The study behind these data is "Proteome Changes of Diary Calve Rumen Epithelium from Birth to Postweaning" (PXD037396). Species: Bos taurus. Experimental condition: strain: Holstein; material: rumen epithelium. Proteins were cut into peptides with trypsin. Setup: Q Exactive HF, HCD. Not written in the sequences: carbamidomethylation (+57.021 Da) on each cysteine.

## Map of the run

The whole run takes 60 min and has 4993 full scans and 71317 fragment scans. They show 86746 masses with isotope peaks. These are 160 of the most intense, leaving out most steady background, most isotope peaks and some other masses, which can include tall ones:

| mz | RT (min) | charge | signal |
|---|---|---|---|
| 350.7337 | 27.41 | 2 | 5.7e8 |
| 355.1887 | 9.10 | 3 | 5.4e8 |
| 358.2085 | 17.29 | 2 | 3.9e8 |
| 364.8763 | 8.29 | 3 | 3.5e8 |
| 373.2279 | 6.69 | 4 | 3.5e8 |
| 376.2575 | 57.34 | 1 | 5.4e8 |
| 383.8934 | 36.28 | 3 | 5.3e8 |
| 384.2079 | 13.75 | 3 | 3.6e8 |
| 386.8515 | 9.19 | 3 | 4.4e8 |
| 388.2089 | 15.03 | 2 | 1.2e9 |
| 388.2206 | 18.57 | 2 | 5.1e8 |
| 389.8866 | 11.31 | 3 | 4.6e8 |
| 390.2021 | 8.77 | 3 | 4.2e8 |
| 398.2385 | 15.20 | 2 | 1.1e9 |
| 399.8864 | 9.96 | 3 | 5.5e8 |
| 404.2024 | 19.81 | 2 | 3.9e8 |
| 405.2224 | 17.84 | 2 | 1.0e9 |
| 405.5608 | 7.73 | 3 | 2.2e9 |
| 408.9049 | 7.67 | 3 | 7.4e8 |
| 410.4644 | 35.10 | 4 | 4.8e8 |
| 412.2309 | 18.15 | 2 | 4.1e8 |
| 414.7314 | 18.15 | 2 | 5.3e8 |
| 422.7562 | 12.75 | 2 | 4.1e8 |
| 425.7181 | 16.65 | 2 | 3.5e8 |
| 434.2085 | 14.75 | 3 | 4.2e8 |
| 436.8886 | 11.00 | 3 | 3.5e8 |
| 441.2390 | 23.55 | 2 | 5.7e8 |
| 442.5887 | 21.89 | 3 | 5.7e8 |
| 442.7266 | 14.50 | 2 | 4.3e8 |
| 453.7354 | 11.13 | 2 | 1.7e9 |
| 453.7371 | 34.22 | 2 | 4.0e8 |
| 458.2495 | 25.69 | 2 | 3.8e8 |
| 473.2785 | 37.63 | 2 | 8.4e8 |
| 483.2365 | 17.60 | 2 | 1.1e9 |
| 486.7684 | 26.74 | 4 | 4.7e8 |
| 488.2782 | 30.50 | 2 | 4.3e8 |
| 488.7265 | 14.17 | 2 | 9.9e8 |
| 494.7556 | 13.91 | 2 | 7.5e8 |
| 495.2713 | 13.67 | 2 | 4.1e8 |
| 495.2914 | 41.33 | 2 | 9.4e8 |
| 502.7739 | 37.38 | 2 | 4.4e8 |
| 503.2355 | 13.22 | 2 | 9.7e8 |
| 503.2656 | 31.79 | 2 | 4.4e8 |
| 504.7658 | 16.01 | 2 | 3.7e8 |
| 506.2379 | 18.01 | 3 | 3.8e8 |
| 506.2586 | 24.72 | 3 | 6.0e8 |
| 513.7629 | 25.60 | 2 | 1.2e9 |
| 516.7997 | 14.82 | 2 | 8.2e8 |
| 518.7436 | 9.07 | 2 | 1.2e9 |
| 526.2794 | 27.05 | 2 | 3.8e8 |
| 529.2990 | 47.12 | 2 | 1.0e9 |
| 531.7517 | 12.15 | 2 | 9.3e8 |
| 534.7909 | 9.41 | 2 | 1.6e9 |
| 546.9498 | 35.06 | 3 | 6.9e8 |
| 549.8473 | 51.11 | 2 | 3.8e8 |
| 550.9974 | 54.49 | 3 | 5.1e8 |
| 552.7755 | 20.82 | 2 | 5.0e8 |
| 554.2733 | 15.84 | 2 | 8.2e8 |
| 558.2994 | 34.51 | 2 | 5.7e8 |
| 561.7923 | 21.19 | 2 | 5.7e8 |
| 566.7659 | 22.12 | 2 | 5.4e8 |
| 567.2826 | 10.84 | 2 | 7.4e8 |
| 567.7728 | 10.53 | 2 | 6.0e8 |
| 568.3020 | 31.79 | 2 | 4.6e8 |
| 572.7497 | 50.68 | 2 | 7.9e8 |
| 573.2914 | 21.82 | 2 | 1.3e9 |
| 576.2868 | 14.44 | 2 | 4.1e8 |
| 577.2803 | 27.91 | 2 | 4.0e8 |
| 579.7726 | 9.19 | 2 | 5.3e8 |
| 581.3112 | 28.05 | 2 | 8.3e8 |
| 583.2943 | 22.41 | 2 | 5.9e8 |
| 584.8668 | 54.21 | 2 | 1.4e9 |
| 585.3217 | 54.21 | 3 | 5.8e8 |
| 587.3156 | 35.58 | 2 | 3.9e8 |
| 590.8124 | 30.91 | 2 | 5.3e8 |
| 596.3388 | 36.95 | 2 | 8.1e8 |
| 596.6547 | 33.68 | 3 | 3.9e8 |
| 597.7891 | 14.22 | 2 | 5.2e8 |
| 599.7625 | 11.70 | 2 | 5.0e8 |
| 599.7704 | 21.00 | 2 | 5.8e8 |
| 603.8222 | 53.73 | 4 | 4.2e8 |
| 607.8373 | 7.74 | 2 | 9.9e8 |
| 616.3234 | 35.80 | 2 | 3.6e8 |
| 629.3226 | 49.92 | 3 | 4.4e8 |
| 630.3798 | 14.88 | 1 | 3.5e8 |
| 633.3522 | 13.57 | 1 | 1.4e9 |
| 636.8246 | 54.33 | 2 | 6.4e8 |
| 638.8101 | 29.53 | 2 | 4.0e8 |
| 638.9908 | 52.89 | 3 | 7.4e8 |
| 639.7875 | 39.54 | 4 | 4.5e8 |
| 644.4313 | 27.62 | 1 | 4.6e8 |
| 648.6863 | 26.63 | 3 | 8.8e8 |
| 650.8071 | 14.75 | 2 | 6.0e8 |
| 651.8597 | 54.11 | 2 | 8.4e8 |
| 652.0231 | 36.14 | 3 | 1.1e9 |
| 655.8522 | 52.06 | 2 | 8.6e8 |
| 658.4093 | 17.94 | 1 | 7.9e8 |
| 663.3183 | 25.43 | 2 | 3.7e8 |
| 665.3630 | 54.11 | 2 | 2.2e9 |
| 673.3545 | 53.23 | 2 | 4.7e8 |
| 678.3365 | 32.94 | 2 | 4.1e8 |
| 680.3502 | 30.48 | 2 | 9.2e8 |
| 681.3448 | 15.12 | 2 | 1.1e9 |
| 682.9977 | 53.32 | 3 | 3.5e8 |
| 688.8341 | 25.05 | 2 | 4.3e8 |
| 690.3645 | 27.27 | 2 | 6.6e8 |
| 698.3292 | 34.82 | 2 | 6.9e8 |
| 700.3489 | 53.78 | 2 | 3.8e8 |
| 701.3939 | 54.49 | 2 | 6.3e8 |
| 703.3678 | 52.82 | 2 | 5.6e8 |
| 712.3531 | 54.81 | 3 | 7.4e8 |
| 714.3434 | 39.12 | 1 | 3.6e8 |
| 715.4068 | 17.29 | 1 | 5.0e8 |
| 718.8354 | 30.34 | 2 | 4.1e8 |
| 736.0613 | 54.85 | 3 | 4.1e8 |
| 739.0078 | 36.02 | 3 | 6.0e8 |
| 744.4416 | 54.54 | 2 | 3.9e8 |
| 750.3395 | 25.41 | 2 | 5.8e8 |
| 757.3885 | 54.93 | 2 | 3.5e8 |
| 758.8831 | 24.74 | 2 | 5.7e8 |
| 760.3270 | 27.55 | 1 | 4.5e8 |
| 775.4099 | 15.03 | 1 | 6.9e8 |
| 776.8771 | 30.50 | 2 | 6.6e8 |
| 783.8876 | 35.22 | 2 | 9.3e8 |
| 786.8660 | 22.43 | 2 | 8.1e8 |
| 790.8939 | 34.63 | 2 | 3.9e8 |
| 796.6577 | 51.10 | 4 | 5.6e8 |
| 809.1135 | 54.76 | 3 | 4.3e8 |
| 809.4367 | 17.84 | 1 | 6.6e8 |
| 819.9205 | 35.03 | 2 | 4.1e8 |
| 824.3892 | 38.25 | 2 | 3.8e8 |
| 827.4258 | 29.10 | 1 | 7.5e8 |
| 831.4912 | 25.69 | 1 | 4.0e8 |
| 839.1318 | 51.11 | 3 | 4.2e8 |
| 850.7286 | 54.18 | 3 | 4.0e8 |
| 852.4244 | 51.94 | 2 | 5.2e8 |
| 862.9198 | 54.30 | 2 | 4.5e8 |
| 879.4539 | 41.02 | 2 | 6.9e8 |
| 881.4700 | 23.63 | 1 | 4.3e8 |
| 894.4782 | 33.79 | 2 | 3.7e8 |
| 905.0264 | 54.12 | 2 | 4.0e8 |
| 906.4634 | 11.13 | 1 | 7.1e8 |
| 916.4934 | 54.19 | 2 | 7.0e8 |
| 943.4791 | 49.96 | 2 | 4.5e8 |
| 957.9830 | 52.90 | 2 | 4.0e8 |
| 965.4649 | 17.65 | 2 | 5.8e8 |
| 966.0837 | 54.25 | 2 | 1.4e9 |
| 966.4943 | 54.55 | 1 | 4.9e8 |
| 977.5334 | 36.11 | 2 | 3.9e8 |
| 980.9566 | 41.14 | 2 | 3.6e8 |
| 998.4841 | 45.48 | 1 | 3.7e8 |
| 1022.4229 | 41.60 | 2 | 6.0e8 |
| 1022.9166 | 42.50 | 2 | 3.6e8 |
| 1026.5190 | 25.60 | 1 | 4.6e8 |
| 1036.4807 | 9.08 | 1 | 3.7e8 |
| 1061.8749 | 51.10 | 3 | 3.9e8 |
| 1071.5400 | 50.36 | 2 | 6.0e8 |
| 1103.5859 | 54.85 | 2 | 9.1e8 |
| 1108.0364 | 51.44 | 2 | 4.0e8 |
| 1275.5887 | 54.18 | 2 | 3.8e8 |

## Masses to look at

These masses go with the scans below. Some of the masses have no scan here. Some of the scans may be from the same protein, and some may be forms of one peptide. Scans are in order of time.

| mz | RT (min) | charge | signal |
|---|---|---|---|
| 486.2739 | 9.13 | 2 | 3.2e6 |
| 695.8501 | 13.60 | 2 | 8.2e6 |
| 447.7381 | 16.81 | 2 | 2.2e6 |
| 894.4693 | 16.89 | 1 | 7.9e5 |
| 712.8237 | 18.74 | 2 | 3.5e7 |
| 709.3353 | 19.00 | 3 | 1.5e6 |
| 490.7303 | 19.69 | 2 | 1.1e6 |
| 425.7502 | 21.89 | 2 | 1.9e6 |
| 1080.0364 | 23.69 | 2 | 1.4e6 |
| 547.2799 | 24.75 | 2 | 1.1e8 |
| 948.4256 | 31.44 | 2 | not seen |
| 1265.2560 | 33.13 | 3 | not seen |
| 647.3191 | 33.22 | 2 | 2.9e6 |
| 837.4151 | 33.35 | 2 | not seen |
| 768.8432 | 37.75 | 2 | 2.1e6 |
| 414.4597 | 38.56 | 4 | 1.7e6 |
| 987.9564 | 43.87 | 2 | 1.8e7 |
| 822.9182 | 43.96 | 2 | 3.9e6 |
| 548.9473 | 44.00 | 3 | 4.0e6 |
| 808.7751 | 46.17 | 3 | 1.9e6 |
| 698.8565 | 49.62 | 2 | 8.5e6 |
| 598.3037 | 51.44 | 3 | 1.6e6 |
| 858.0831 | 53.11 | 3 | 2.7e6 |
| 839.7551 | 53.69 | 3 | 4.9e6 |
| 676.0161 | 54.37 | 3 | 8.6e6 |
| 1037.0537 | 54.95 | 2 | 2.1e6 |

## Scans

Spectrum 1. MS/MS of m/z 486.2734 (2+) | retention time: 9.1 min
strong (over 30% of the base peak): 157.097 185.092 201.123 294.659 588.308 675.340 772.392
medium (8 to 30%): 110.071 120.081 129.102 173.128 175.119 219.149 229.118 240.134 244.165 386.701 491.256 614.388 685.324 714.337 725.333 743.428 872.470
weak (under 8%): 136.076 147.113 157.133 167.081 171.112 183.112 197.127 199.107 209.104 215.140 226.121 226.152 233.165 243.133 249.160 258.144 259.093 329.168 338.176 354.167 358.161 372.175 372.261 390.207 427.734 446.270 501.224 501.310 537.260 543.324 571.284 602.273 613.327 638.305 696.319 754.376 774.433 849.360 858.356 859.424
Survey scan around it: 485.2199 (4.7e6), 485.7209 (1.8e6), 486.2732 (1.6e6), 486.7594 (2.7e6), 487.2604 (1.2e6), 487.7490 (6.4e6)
Putative IDs:
1) VEELEKPK (confident)
Source protein: Craniofacial development protein 2 (CFDP2, O02751)
Marked peaks: {"y(1)-H2O": 129.102, "y(1)": 147.113, "a(2)": 201.123, "b(2)": 229.118, "y(2)": 244.165, "b(3)": 358.161, "y(3)": 372.261, "y(7)-H2O²⁺": 427.734, "y(5)": 614.388, "y(6)": 743.428, "y(7)": 872.470}

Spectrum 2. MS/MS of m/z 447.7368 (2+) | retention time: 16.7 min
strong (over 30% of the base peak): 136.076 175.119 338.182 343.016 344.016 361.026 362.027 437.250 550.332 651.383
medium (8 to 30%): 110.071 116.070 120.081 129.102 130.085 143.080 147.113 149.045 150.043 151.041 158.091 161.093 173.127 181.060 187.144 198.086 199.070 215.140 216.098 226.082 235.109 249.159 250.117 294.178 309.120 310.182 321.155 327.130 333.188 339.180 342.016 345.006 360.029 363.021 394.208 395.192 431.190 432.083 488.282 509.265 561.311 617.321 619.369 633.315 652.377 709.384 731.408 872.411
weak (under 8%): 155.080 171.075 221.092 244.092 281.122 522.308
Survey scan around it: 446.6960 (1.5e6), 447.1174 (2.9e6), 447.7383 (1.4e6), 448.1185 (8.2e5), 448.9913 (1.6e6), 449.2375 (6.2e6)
Putative IDs:
1) ENTLVYR (confident)
Source protein: MHC class I antigen (4221.1, O77973)
Marked peaks: {"immonium Y": 136.076, "y(1)-NH3": 158.091, "y(1)": 175.119, "a(2)": 216.098, "b(2)-H2O": 226.082, "b(2)": 244.092, "y(2)-NH3": 321.155, "b(3)-H2O": 327.130, "y(2)": 338.182, "y(3)": 437.250, "y(4)": 550.332, "y(5)": 651.383}

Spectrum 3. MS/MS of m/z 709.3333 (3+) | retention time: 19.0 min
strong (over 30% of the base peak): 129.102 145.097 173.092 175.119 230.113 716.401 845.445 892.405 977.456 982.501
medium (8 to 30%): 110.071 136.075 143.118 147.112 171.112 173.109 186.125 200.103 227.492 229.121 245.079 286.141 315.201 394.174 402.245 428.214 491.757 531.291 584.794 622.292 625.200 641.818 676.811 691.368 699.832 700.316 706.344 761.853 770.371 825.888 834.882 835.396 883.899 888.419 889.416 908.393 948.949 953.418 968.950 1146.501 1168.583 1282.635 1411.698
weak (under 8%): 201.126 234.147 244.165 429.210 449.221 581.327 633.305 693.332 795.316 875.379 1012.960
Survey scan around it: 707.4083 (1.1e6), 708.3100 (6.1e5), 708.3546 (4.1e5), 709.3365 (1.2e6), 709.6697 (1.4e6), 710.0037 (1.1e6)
Putative IDs:
1) TAGIDEQENWHEGKENIR (confident)
Source protein: Cytosol aminopeptidase (LAP3, P00727)
Marked peaks: {"immonium H": 110.071, "int. GI-CO": 143.118, "a(2)": 145.097, "int. GI": 171.112, "b(2)": 173.092, "y(1)": 175.119, "int. GK": 186.125, "b(3)": 230.113, "int. DE": 245.079, "int. GID": 286.141, "y(3)": 402.245, "int. GKEN": 429.210, "y(8)²⁺": 491.757, "y(4)": 531.291, "y(9)²⁺": 584.794, "y(10)-NH3²⁺": 633.305, "y(10)²⁺": 641.818, "y(11)²⁺": 706.344, "y(6)": 716.401, "y(12)-NH3²⁺": 761.853, "y(12)²⁺": 770.371, "y(13)-H2O²⁺": 825.888, "y(13)²⁺": 834.882, "y(7)": 845.445, "y(14)-NH3²⁺": 883.899, "y(14)²⁺": 892.405, "y(15)²⁺": 948.949, "y(16)-NH3²⁺": 968.950, "y(16)²⁺": 977.456, "y(8)": 982.501, "y(17)²⁺": 1012.960, "y(9)": 1168.583, "y(10)": 1282.635, "y(11)": 1411.698}

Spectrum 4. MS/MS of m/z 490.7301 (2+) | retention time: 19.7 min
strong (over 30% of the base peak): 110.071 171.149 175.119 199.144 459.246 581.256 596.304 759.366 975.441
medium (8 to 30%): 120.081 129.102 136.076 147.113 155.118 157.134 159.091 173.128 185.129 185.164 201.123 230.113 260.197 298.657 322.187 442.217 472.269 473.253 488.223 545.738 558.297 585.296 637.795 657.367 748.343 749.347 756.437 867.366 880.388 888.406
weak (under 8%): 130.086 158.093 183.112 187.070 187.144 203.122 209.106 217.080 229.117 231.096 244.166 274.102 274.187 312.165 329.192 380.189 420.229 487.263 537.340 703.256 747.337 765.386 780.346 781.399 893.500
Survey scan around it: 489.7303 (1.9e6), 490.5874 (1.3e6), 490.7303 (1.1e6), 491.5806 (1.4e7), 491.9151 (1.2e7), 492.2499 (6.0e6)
Putative IDs:
1) LSDNMCLK (fairly confident)
Source protein: Fatty acid desaturase 6 (FADS6, A2VE15)
Marked peaks: {"y(1)-H2O": 129.102, "y(1)-NH3": 130.086, "y(1)": 147.113, "a(2)": 173.128, "b(2)-H2O": 183.112, "b(2)": 201.123, "y(2)": 260.197, "y(3)": 420.229, "b(6)-H2O": 703.256, "y(6)": 780.346, "y(7)": 867.366}
Likely also present: LDYGQHVVAGTPGR, charge 3, m/z 490.59; its peaks: y(1) 175.119, b(2) 229.117, y(3) 329.192, y(5) 487.263, y(6) 558.297, y(7) 657.367, y(8) 756.437, y(9) 893.500

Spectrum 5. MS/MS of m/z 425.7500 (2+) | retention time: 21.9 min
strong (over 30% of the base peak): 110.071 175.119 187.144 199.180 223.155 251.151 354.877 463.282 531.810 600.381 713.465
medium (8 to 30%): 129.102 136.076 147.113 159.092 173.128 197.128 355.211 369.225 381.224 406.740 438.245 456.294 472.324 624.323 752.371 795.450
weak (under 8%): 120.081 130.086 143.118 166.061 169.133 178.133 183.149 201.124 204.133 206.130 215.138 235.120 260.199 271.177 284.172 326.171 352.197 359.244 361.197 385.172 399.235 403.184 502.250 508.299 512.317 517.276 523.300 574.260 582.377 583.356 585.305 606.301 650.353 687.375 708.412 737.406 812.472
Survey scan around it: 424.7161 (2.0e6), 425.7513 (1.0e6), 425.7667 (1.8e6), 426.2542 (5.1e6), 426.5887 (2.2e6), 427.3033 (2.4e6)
Putative IDs:
1) LIWGPHK (confident)
Source protein: Protein transport protein Sec31A (SEC31A, A0AAA9SZZ0)
Marked peaks: {"immonium H": 110.071, "y(1)-H2O": 129.102, "y(1)-NH3": 130.086, "y(1)": 147.113, "immonium W": 159.092, "a(2)": 199.180, "y(2)": 284.172, "y(3)": 381.224, "y(4)": 438.245, "y(5)": 624.323, "y(6)": 737.406}

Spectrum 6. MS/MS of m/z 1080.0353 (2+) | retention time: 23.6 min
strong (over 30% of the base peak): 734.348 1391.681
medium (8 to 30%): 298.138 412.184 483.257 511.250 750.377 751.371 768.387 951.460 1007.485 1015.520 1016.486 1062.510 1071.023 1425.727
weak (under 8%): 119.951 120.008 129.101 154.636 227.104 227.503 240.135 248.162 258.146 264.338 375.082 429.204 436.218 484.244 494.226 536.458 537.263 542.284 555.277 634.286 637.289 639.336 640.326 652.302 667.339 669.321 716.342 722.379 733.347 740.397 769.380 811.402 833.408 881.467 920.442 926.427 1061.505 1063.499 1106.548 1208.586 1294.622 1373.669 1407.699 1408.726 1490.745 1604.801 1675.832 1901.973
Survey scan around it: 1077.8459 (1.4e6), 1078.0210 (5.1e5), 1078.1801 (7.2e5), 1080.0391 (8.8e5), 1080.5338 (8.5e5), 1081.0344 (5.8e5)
Putative IDs:
1) EKPEANVPSTVSSVPGGSGMTK (confident)
Source protein: Craniofacial development protein 2 (CFDP2, O02751)
Marked peaks: {"y(1)-H2O": 129.101, "int. PE": 227.104, "b(2)-H2O": 240.135, "y(2)": 248.162, "b(2)": 258.146, "int. PEA": 298.138, "int. PEAN": 412.184, "y(4)": 436.218, "b(4)": 484.244, "int. PEANV": 511.250, "b(5)-H2O": 537.263, "b(5)": 555.277, "y(7)": 637.289, "b(6)-NH3": 652.302, "b(6)": 669.321, "y(8)-H2O": 716.342, "y(8)": 734.348, "a(7)": 740.397, "b(7)-H2O": 750.377, "b(7)-NH3": 751.371, "b(7)": 768.387, "y(9)": 833.408, "y(10)": 920.442, "y(20)²⁺": 951.460, "y(11)": 1007.485, "y(21)²⁺": 1015.520, "precursor-H2O²⁺": 1071.023, "y(12)": 1106.548, "y(14)": 1294.622, "y(15)-H2O": 1373.669, "y(15)": 1391.681, "b(14)-H2O": 1407.699, "b(14)": 1425.727, "y(16)": 1490.745, "y(17)": 1604.801, "y(18)": 1675.832}

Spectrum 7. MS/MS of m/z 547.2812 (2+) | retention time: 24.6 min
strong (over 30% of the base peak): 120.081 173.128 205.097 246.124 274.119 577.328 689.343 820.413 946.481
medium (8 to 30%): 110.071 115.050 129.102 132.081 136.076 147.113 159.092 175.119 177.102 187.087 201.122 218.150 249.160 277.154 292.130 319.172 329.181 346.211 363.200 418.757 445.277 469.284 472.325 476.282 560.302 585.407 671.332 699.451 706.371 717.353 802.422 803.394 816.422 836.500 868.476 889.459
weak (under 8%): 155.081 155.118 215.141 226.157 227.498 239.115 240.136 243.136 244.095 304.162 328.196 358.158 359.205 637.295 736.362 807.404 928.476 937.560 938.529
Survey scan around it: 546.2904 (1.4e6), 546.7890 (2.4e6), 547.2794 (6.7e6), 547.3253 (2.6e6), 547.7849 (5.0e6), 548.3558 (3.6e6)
Putative IDs: unidentified

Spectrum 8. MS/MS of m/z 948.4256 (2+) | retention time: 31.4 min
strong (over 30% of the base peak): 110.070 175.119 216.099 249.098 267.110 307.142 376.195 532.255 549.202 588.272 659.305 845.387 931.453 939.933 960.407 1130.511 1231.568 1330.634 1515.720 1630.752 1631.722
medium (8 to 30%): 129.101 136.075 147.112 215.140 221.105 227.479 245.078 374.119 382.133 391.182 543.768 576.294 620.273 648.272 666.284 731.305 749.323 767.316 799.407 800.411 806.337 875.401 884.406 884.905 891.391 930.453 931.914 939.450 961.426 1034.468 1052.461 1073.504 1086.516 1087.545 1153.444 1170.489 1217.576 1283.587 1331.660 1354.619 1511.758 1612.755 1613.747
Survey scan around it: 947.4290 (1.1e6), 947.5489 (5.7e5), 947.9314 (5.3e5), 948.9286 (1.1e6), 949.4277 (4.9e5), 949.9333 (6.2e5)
Putative IDs:
1) EHNGQVTGIDWAPDSNR (fairly confident)
Source protein: Actin-related protein 2/3 complex subunit 1B (ARPC1B, Q58CQ2)
Marked peaks: {"immonium H": 110.070, "y(1)": 175.119, "b(2)-H2O": 249.098, "b(2)": 267.110, "y(3)": 376.195, "b(5)-NH3": 549.202, "y(5)": 588.272, "b(6)-NH3": 648.272, "y(6)": 659.305, "b(7)-NH3": 749.323, "b(8)-NH3": 806.337, "y(7)": 845.387, "y(16)-NH3²⁺": 875.401, "precursor-NH3²⁺": 939.933, "y(8)": 960.407, "b(10)-NH3": 1034.468, "y(9)": 1073.504, "y(10)": 1130.511, "y(11)": 1231.568, "y(12)": 1330.634, "y(14)": 1515.720, "y(15)-NH3": 1612.755, "y(15)-NH3 M+1": 1613.747}

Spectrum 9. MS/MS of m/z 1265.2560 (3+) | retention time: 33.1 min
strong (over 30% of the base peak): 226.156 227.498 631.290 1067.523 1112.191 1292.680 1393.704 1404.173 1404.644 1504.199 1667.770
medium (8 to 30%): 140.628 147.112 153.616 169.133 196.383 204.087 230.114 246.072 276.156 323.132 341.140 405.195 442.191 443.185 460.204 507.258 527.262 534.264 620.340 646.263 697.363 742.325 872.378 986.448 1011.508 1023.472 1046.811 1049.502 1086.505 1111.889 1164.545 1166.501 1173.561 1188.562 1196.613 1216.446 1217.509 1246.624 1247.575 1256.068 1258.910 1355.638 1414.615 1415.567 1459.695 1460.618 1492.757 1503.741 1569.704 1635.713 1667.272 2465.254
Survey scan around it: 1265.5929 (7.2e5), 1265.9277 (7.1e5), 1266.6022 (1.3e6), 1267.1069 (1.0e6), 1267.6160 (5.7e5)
Putative IDs:
1) ETQTPVMAQ(+0.98)PKEDEEEEDDVVTPKPPIEPEEEK (doubtful)
2) ETQTPVMAQPKEDEEEEDDVVTPKPPIEPEEEK as its M+1 isotope (doubtful)
Source protein: Cytoplasmic dynein 1 intermediate chain 2 (DYNC1I2, Q0III3), if the peptide is right
Marked peaks (top candidate): {"y(1)": 147.112, "int. PK": 226.156, "int. TQ": 230.114, "y(2)": 276.156, "b(3)-H2O": 341.140, "y(3)": 405.195, "b(4)-H2O": 442.191, "b(4)-NH3": 443.185, "b(4)": 460.204, "y(9)²⁺": 534.264, "y(5)": 631.290, "y(12)²⁺": 697.363, "y(6)-H2O": 742.325, "y(9)-H2O": 1049.502, "y(9)": 1067.523, "y(11)": 1292.680, "y(23)²⁺": 1355.638, "y(12)": 1393.704, "y(24)²⁺": 1404.173, "y(25)-H2O²⁺": 1459.695, "y(26)²⁺": 1504.199, "y(27)²⁺": 1569.704, "y(29)²⁺": 1667.770}

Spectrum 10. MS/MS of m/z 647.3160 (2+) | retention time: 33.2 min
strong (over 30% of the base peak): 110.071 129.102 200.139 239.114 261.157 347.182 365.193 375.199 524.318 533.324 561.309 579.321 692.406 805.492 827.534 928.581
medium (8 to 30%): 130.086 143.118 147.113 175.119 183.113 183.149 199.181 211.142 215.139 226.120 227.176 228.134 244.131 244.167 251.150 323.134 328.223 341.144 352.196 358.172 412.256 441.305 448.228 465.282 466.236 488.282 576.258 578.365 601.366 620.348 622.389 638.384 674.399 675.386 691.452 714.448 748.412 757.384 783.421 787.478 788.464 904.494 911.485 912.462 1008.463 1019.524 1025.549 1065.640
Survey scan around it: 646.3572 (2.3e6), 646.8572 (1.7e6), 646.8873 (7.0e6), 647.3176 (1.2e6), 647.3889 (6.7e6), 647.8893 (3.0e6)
Putative IDs:
1) VSVGEFVGEGEGK (tentative)
Source protein: Double-stranded RNA-binding protein Staufen homolog 1 (STAU1, A0AAA9S8L6), if the peptide is right
Marked peaks: {"y(1)-H2O": 129.102, "y(1)-NH3": 130.086, "y(1)": 147.113, "y(6)": 576.258, "b(8)-H2O": 757.384, "y(10)": 1008.463}
Likely also present: NLHTLILINNK, charge 2, m/z 646.89; its peaks: b(2) 228.134, y(2) 261.157, b(3) 365.193, y(3) 375.199, y(4) 488.282, b(5) 579.321, y(5) 601.366, b(6) 692.406, y(6) 714.448, b(7) 805.492, y(7) 827.534, y(8) 928.581, y(9) 1065.640

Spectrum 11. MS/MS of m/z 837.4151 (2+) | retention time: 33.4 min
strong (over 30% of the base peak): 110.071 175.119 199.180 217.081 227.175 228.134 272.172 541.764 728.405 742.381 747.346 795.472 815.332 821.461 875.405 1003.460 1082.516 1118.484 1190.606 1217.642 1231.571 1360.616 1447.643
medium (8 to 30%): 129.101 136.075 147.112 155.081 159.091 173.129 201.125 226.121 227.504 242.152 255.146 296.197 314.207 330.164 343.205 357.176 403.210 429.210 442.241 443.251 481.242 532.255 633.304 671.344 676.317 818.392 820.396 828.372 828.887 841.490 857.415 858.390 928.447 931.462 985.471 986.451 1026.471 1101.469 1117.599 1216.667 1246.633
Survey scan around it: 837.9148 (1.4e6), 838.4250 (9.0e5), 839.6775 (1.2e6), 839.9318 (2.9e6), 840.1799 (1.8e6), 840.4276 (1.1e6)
Putative IDs:
1) LLSELDQQNTEMPR (confident)
Source protein: Double-stranded RNA-binding protein Staufen homolog 1 (STAU1, A0AAA9S8L6)
Marked peaks: {"int. LS-CO": 173.129, "y(1)": 175.119, "a(2)": 199.180, "int. LS": 201.125, "int. SE": 217.081, "b(2)": 227.175, "y(2)-NH3": 255.146, "y(2)": 272.172, "b(3)-H2O": 296.197, "b(3)": 314.207, "int. LSE": 330.164, "int. LDQ": 357.176, "y(3)": 403.210, "b(4)": 443.251, "y(4)": 532.255, "y(5)": 633.304, "y(6)": 747.346, "y(7)": 875.405, "y(8)": 1003.460, "y(9)-NH3": 1101.469, "y(9)": 1118.484, "y(10)": 1231.571, "y(11)": 1360.616, "y(12)": 1447.643}

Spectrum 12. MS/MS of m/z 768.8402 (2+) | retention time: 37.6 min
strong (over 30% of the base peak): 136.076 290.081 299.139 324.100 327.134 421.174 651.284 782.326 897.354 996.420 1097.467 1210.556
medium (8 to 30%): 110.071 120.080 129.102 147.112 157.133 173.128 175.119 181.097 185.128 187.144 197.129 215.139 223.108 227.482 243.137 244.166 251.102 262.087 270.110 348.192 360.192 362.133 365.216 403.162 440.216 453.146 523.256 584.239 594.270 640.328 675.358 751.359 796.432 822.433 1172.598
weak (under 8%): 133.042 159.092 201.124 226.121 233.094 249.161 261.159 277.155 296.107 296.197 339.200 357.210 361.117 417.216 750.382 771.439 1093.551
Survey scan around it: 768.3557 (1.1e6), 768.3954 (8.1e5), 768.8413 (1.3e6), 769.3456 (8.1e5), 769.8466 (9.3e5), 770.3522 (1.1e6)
Putative IDs:
1) YYLTVDMGSTACR (confident)
Source protein: Cystatin E/M (CST6, Q5DPW9)
Marked peaks: {"immonium C(cam)": 133.042, "immonium Y": 136.076, "int. TV-CO": 173.128, "y(1)": 175.119, "int. LT-CO": 187.144, "int. LT-H2O": 197.129, "int. TV": 201.124, "int. LT": 215.139, "int. YL-CO": 249.161, "int. YL": 277.155, "a(2)": 299.139, "b(2)": 327.134, "int. VDMG": 403.162, "b(3)": 440.216, "b(4)-H2O": 523.256, "y(5)": 594.270, "b(5)": 640.328, "y(6)": 651.284, "y(7)": 782.326, "y(8)": 897.354, "y(9)": 996.420, "y(10)": 1097.467, "y(11)": 1210.556}

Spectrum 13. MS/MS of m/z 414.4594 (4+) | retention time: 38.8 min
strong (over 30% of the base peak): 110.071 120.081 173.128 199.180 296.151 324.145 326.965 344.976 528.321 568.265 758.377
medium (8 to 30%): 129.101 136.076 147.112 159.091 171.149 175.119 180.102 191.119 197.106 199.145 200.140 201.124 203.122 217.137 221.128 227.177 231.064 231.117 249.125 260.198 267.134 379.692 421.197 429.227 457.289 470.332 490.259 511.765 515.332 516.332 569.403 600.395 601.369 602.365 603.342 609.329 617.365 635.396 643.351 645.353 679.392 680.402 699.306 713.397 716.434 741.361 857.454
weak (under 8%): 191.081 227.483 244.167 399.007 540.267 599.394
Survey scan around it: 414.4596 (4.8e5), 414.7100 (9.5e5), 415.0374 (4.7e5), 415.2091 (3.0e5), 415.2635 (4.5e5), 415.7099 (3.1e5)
Putative IDs:
1) HWPFMVVN(+0.98)DAGRPK (confident)
Source protein: Heat shock cognate 71 kDa protein (HSPA8, P19120)
Marked peaks: {"immonium H": 110.071, "immonium F": 120.081, "y(1)-H2O": 129.101, "y(1)": 147.112, "immonium W": 159.091, "int. VV-CO": 171.149, "int. VV": 199.145, "int. MV-CO": 203.122, "int. MV": 231.117, "y(2)": 244.167, "a(2)": 296.151, "b(2)": 324.145, "y(7)²⁺": 379.692, "b(3)": 421.197, "y(8)²⁺": 429.227, "y(4)": 457.289, "y(5)": 528.321, "a(4)": 540.267, "b(4)": 568.265, "y(6)": 643.351, "b(5)": 699.306, "y(7)-NH3": 741.361, "y(7)": 758.377, "y(8)": 857.454}

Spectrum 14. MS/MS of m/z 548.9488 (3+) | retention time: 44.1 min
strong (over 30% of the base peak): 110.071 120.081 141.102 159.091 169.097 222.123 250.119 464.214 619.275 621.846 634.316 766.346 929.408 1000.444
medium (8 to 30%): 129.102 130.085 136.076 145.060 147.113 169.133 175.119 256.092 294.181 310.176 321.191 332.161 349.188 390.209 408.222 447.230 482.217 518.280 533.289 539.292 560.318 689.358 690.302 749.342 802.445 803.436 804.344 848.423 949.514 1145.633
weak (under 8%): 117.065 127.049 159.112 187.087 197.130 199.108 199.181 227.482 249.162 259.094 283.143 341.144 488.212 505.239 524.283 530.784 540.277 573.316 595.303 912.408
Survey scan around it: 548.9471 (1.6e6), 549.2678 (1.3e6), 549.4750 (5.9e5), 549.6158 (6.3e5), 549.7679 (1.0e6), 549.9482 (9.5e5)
Putative IDs:
1) GSEEPPVFLEIHYK (confident)
Source protein: Cytosol aminopeptidase (LAP3, P00727)
Marked peaks: {"immonium H": 110.071, "a(2)": 117.065, "immonium F": 120.081, "b(2)-H2O": 127.049, "y(1)-H2O": 129.102, "y(1)-NH3": 130.085, "immonium Y": 136.076, "b(2)": 145.060, "y(1)": 147.113, "b(3)-H2O": 256.092, "int. PPV": 294.181, "y(2)": 310.176, "y(3)": 447.230, "y(4)": 560.318, "y(9)²⁺": 573.316, "y(10)²⁺": 621.846, "y(5)": 689.358, "y(6)": 802.445, "y(7)": 949.514, "y(9)": 1145.633}

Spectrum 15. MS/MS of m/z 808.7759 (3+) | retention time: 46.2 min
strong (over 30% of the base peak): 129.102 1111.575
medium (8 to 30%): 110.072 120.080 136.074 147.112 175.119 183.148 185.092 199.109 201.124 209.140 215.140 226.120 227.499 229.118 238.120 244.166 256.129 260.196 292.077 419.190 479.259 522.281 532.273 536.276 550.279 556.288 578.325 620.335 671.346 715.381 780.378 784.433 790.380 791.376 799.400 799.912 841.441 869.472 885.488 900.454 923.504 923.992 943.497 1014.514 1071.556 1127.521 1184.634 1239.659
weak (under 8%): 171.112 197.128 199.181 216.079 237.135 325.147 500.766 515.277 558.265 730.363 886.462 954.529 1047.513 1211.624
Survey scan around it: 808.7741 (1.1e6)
Putative IDs:
1) VELHVHLDGAIKPETILYYGR as its M+1 isotope (confident)
Source protein: Adenosine deaminase (ADA, P56658)
Marked peaks: {"immonium H": 110.072, "immonium Y": 136.074, "y(1)": 175.119, "int. TI-H2O": 197.128, "a(2)": 201.124, "int. HV-CO": 209.140, "int. TI": 215.140, "b(2)": 229.118, "int. HV": 237.135, "b(4)": 479.259, "b(9)²⁺": 500.766, "b(10)²⁺": 536.276, "y(9)²⁺": 556.288, "y(4)": 558.265, "b(5)": 578.325, "y(10)²⁺": 620.335, "y(5)": 671.346, "b(6)": 715.381, "y(6)": 784.433, "y(7)": 885.488, "y(16)²⁺": 923.504, "b(8)": 943.497, "y(8)": 1014.514, "b(10)": 1071.556, "y(9)": 1111.575, "b(11)": 1184.634, "y(10)": 1239.659}

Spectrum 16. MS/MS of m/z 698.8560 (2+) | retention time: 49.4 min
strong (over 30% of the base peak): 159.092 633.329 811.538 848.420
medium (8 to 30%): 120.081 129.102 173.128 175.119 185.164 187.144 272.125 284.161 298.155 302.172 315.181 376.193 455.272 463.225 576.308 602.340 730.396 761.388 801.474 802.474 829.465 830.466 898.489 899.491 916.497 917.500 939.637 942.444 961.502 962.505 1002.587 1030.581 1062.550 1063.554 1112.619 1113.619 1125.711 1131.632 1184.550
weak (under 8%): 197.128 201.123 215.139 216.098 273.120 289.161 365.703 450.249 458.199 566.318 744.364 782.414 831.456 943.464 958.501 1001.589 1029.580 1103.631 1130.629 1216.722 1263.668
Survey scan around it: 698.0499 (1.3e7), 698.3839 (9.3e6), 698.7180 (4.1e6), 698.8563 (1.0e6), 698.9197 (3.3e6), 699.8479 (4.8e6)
Putative IDs:
1) LVNQCALEFFR (fairly confident)
Source protein: NADH dehydrogenase [ubiquinone] 1 alpha subcomplex subunit 8 (NDUFA8, P42029)
Marked peaks: {"immonium F": 120.081, "y(1)": 175.119, "a(2)": 185.164, "y(6)": 782.414, "y(7)": 942.444, "y(9)": 1184.550}
Likely also present: RGQLFQVSLTLSQGLSSGGR, charge 3, m/z 697.71; its peaks: y(3) 289.161, y(4) 376.193, b(4) 455.272, y(5) 463.225, y(6) 576.308, b(5) 602.340, y(7) 633.329, b(6) 730.396, y(8) 761.388, b(7) 829.465, y(9) 848.420, b(8) 916.497, y(10) 961.502, b(9) 1029.580, y(11) 1062.550, b(10) 1130.629

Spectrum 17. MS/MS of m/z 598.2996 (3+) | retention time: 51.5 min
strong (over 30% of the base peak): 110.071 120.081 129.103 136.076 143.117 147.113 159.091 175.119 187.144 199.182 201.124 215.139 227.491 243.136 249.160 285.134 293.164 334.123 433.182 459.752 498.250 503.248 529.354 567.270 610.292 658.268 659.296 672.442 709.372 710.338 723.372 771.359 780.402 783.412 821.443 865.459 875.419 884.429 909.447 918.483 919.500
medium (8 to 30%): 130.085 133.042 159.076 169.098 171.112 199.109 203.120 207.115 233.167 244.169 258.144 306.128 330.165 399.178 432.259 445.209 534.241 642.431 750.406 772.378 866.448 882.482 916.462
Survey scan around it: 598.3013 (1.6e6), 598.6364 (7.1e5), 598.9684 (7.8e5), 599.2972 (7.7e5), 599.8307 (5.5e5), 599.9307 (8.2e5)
Putative IDs:
1) FHNVCLLEAYNWVK (confident)
Source protein: Dual specificity protein phosphatase 14 (DUSP14, Q17QM8)
Marked peaks: {"immonium H": 110.071, "immonium F": 120.081, "y(1)-H2O": 129.103, "y(1)-NH3": 130.085, "immonium C(cam)": 133.042, "immonium Y": 136.076, "y(1)": 147.113, "immonium W": 159.091, "b(2)": 285.134, "b(3)": 399.178, "y(3)": 432.259, "b(4)": 498.250, "y(8)-NH3²⁺": 503.248, "b(5)": 658.268, "y(5)": 709.372, "b(6)": 771.359, "y(6)": 780.402, "b(7)-H2O": 866.448, "b(7)": 884.429, "y(7)": 909.447}

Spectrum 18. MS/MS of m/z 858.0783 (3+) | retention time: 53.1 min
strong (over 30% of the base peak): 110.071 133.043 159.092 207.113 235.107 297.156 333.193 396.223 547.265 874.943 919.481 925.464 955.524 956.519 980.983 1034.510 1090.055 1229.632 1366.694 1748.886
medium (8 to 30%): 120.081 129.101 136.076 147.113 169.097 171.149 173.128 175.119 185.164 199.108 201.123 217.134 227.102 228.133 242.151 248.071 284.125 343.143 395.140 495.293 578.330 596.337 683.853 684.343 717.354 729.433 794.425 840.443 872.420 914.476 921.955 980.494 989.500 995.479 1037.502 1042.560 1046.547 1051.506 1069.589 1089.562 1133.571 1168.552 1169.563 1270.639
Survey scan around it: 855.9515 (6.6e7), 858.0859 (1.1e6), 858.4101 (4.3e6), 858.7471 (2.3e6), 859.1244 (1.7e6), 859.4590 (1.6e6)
Putative IDs:
1) SFCSLQTPEGVHCLVGFTLTYR (fairly confident)
Source protein: Arylamine N-acetyltransferase 1 (NAT1, Q1JPA6)
Marked peaks: {"immonium H": 110.071, "immonium F": 120.081, "immonium C(cam)": 133.043, "immonium Y": 136.076, "y(1)": 175.119, "a(2)": 207.113, "b(2)": 235.107, "int. PEG": 284.125, "b(3)": 395.140, "y(11)²⁺": 683.853, "y(15)²⁺": 874.943, "y(16)²⁺": 925.464, "y(8)": 956.519, "y(17)-H2O²⁺": 980.494, "y(17)-NH3²⁺": 980.983, "y(17)²⁺": 989.500, "y(9)": 1069.589, "y(19)²⁺": 1089.562, "y(19)²⁺ M+1": 1090.055, "y(20)²⁺": 1169.563, "y(10)": 1229.632, "y(11)": 1366.694, "y(15)": 1748.886}

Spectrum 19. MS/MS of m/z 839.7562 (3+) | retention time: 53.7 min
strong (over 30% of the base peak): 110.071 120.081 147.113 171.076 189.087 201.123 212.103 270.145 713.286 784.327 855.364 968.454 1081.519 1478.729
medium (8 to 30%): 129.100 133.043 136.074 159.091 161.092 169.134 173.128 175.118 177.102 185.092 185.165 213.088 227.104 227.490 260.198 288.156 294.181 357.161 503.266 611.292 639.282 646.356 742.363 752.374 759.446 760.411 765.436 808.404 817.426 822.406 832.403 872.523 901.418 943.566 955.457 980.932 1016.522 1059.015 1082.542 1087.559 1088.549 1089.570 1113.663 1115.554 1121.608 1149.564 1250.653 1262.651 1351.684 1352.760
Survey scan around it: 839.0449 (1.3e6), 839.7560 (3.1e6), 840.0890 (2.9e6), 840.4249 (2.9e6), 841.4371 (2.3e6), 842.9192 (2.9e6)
Putative IDs:
1) STVLSLDWHPNSVLLAAGSCDFK (confident)
Source protein: Actin-related protein 2/3 complex subunit 1B (ARPC1B, Q58CQ2)
Marked peaks: {"immonium H": 110.071, "immonium F": 120.081, "immonium C(cam)": 133.043, "y(1)": 147.113, "immonium W": 159.091, "a(2)": 161.092, "b(2)-H2O": 171.076, "int. TV-CO": 173.128, "b(2)": 189.087, "int. TV": 201.123, "int. PN": 212.103, "b(3)-H2O": 270.145, "b(3)": 288.156, "y(2)": 294.181, "y(6)": 713.286, "y(7)": 784.327, "y(15)²⁺": 808.404, "y(8)": 855.364, "y(9)": 968.454, "y(19)²⁺": 1059.015, "y(10)": 1081.519, "y(20)²⁺": 1115.554, "y(14)": 1478.729}

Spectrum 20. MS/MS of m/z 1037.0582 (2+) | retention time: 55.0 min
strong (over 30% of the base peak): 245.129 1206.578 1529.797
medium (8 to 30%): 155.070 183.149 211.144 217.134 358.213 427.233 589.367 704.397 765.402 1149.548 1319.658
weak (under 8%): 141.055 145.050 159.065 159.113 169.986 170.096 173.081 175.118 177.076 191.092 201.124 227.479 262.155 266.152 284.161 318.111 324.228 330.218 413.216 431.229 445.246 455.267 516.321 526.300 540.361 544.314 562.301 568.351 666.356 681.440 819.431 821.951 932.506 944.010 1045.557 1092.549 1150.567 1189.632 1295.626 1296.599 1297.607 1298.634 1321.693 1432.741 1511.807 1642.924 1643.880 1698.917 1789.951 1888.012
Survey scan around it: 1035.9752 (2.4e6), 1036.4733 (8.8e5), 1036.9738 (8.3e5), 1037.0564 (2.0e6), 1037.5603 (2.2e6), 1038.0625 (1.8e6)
Putative IDs:
1) SVPFLPLLGGCIDDTILSR (confident)
Source protein: Large ribosomal subunit protein uL10m (MRPL10, Q3MHY7)
Marked peaks: {"a(2)": 159.113, "y(1)": 175.118, "int. LP-CO": 183.149, "int. LS": 201.124, "int. LP": 211.144, "y(2)-NH3": 245.129, "y(2)": 262.155, "b(3)-H2O": 266.152, "b(3)": 284.161, "int. LPL": 324.228, "y(3)-NH3": 358.213, "b(4)-H2O": 413.216, "b(4)": 431.229, "int. PFLP": 455.267, "a(5)": 516.321, "b(5)-H2O": 526.300, "b(5)": 544.314, "int. PFLPL": 568.351, "y(5)": 589.367, "y(6)": 704.397, "y(14)²⁺": 765.402, "y(7)": 819.431, "y(15)²⁺": 821.951, "y(8)": 932.506, "y(17)²⁺": 944.010, "y(9)": 1092.549, "y(10)": 1149.548, "y(11)": 1206.578, "y(12)": 1319.658, "y(13)": 1432.741, "y(14)-H2O": 1511.807, "y(14)": 1529.797, "y(16)": 1789.951}

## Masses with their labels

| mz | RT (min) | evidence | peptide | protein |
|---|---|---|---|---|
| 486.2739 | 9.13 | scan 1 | VEELEKPK | CFDP2 |
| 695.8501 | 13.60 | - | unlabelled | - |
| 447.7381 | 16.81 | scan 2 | ENTLVYR | MHC class I antigen (O77973) |
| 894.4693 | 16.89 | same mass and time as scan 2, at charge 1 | ENTLVYR | MHC class I antigen (O77973) |
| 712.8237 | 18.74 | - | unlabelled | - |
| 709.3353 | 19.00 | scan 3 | TAGIDEQENWHEGKENIR | LAP3 |
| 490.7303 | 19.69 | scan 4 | LSDNMCLK | FADS6 |
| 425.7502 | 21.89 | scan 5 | LIWGPHK | SEC31A |
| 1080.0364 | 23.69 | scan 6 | EKPEANVPSTVSSVPGGSGMTK | CFDP2 |
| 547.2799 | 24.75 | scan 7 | unlabelled | - |
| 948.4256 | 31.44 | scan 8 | EHNGQVTGIDWAPDSNR | ARPC1B |
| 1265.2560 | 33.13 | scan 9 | ETQTPVMAQ(+0.98)PKEDEEEEDDVVTPKPPIEPEEEK (only a guess) | DYNC1I2, if the peptide is right |
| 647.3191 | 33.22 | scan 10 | VSVGEFVGEGEGK (uncertain) | STAU1, if the peptide is right |
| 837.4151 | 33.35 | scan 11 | LLSELDQQNTEMPR | STAU1 |
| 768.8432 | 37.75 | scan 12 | YYLTVDMGSTACR | CST6 |
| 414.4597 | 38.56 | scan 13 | HWPFMVVN(+0.98)DAGRPK | HSPA8 |
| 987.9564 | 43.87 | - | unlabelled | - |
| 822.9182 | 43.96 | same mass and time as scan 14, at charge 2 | GSEEPPVFLEIHYK | LAP3 |
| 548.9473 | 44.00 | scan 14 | GSEEPPVFLEIHYK | LAP3 |
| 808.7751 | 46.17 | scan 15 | VELHVHLDGAIKPETILYYGR as its M+1 isotope | ADA |
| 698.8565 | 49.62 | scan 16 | LVNQCALEFFR | NDUFA8 |
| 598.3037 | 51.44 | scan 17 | FHNVCLLEAYNWVK | DUSP14 |
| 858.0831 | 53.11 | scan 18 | SFCSLQTPEGVHCLVGFTLTYR | NAT1 |
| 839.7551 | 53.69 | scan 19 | STVLSLDWHPNSVLLAAGSCDFK | ARPC1B |
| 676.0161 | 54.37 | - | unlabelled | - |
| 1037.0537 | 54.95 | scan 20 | SVPFLPLLGGCIDDTILSR | MRPL10 |

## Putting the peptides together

- Scans 1 and 6: 2 peptides of Craniofacial development protein 2 (CFDP2, O02751). These scans cover residues 148-155 and 520-541 of its 592 residues.
- Scans 3 and 14: 2 peptides of Cytosol aminopeptidase (LAP3, P00727). These scans cover residues 105-122 and 254-267 of its 519 residues.
- Scans 8 and 19: 2 peptides of Actin-related protein 2/3 complex subunit 1B (ARPC1B, Q58CQ2). These scans cover residues 50-66 and 143-165 of its 372 residues.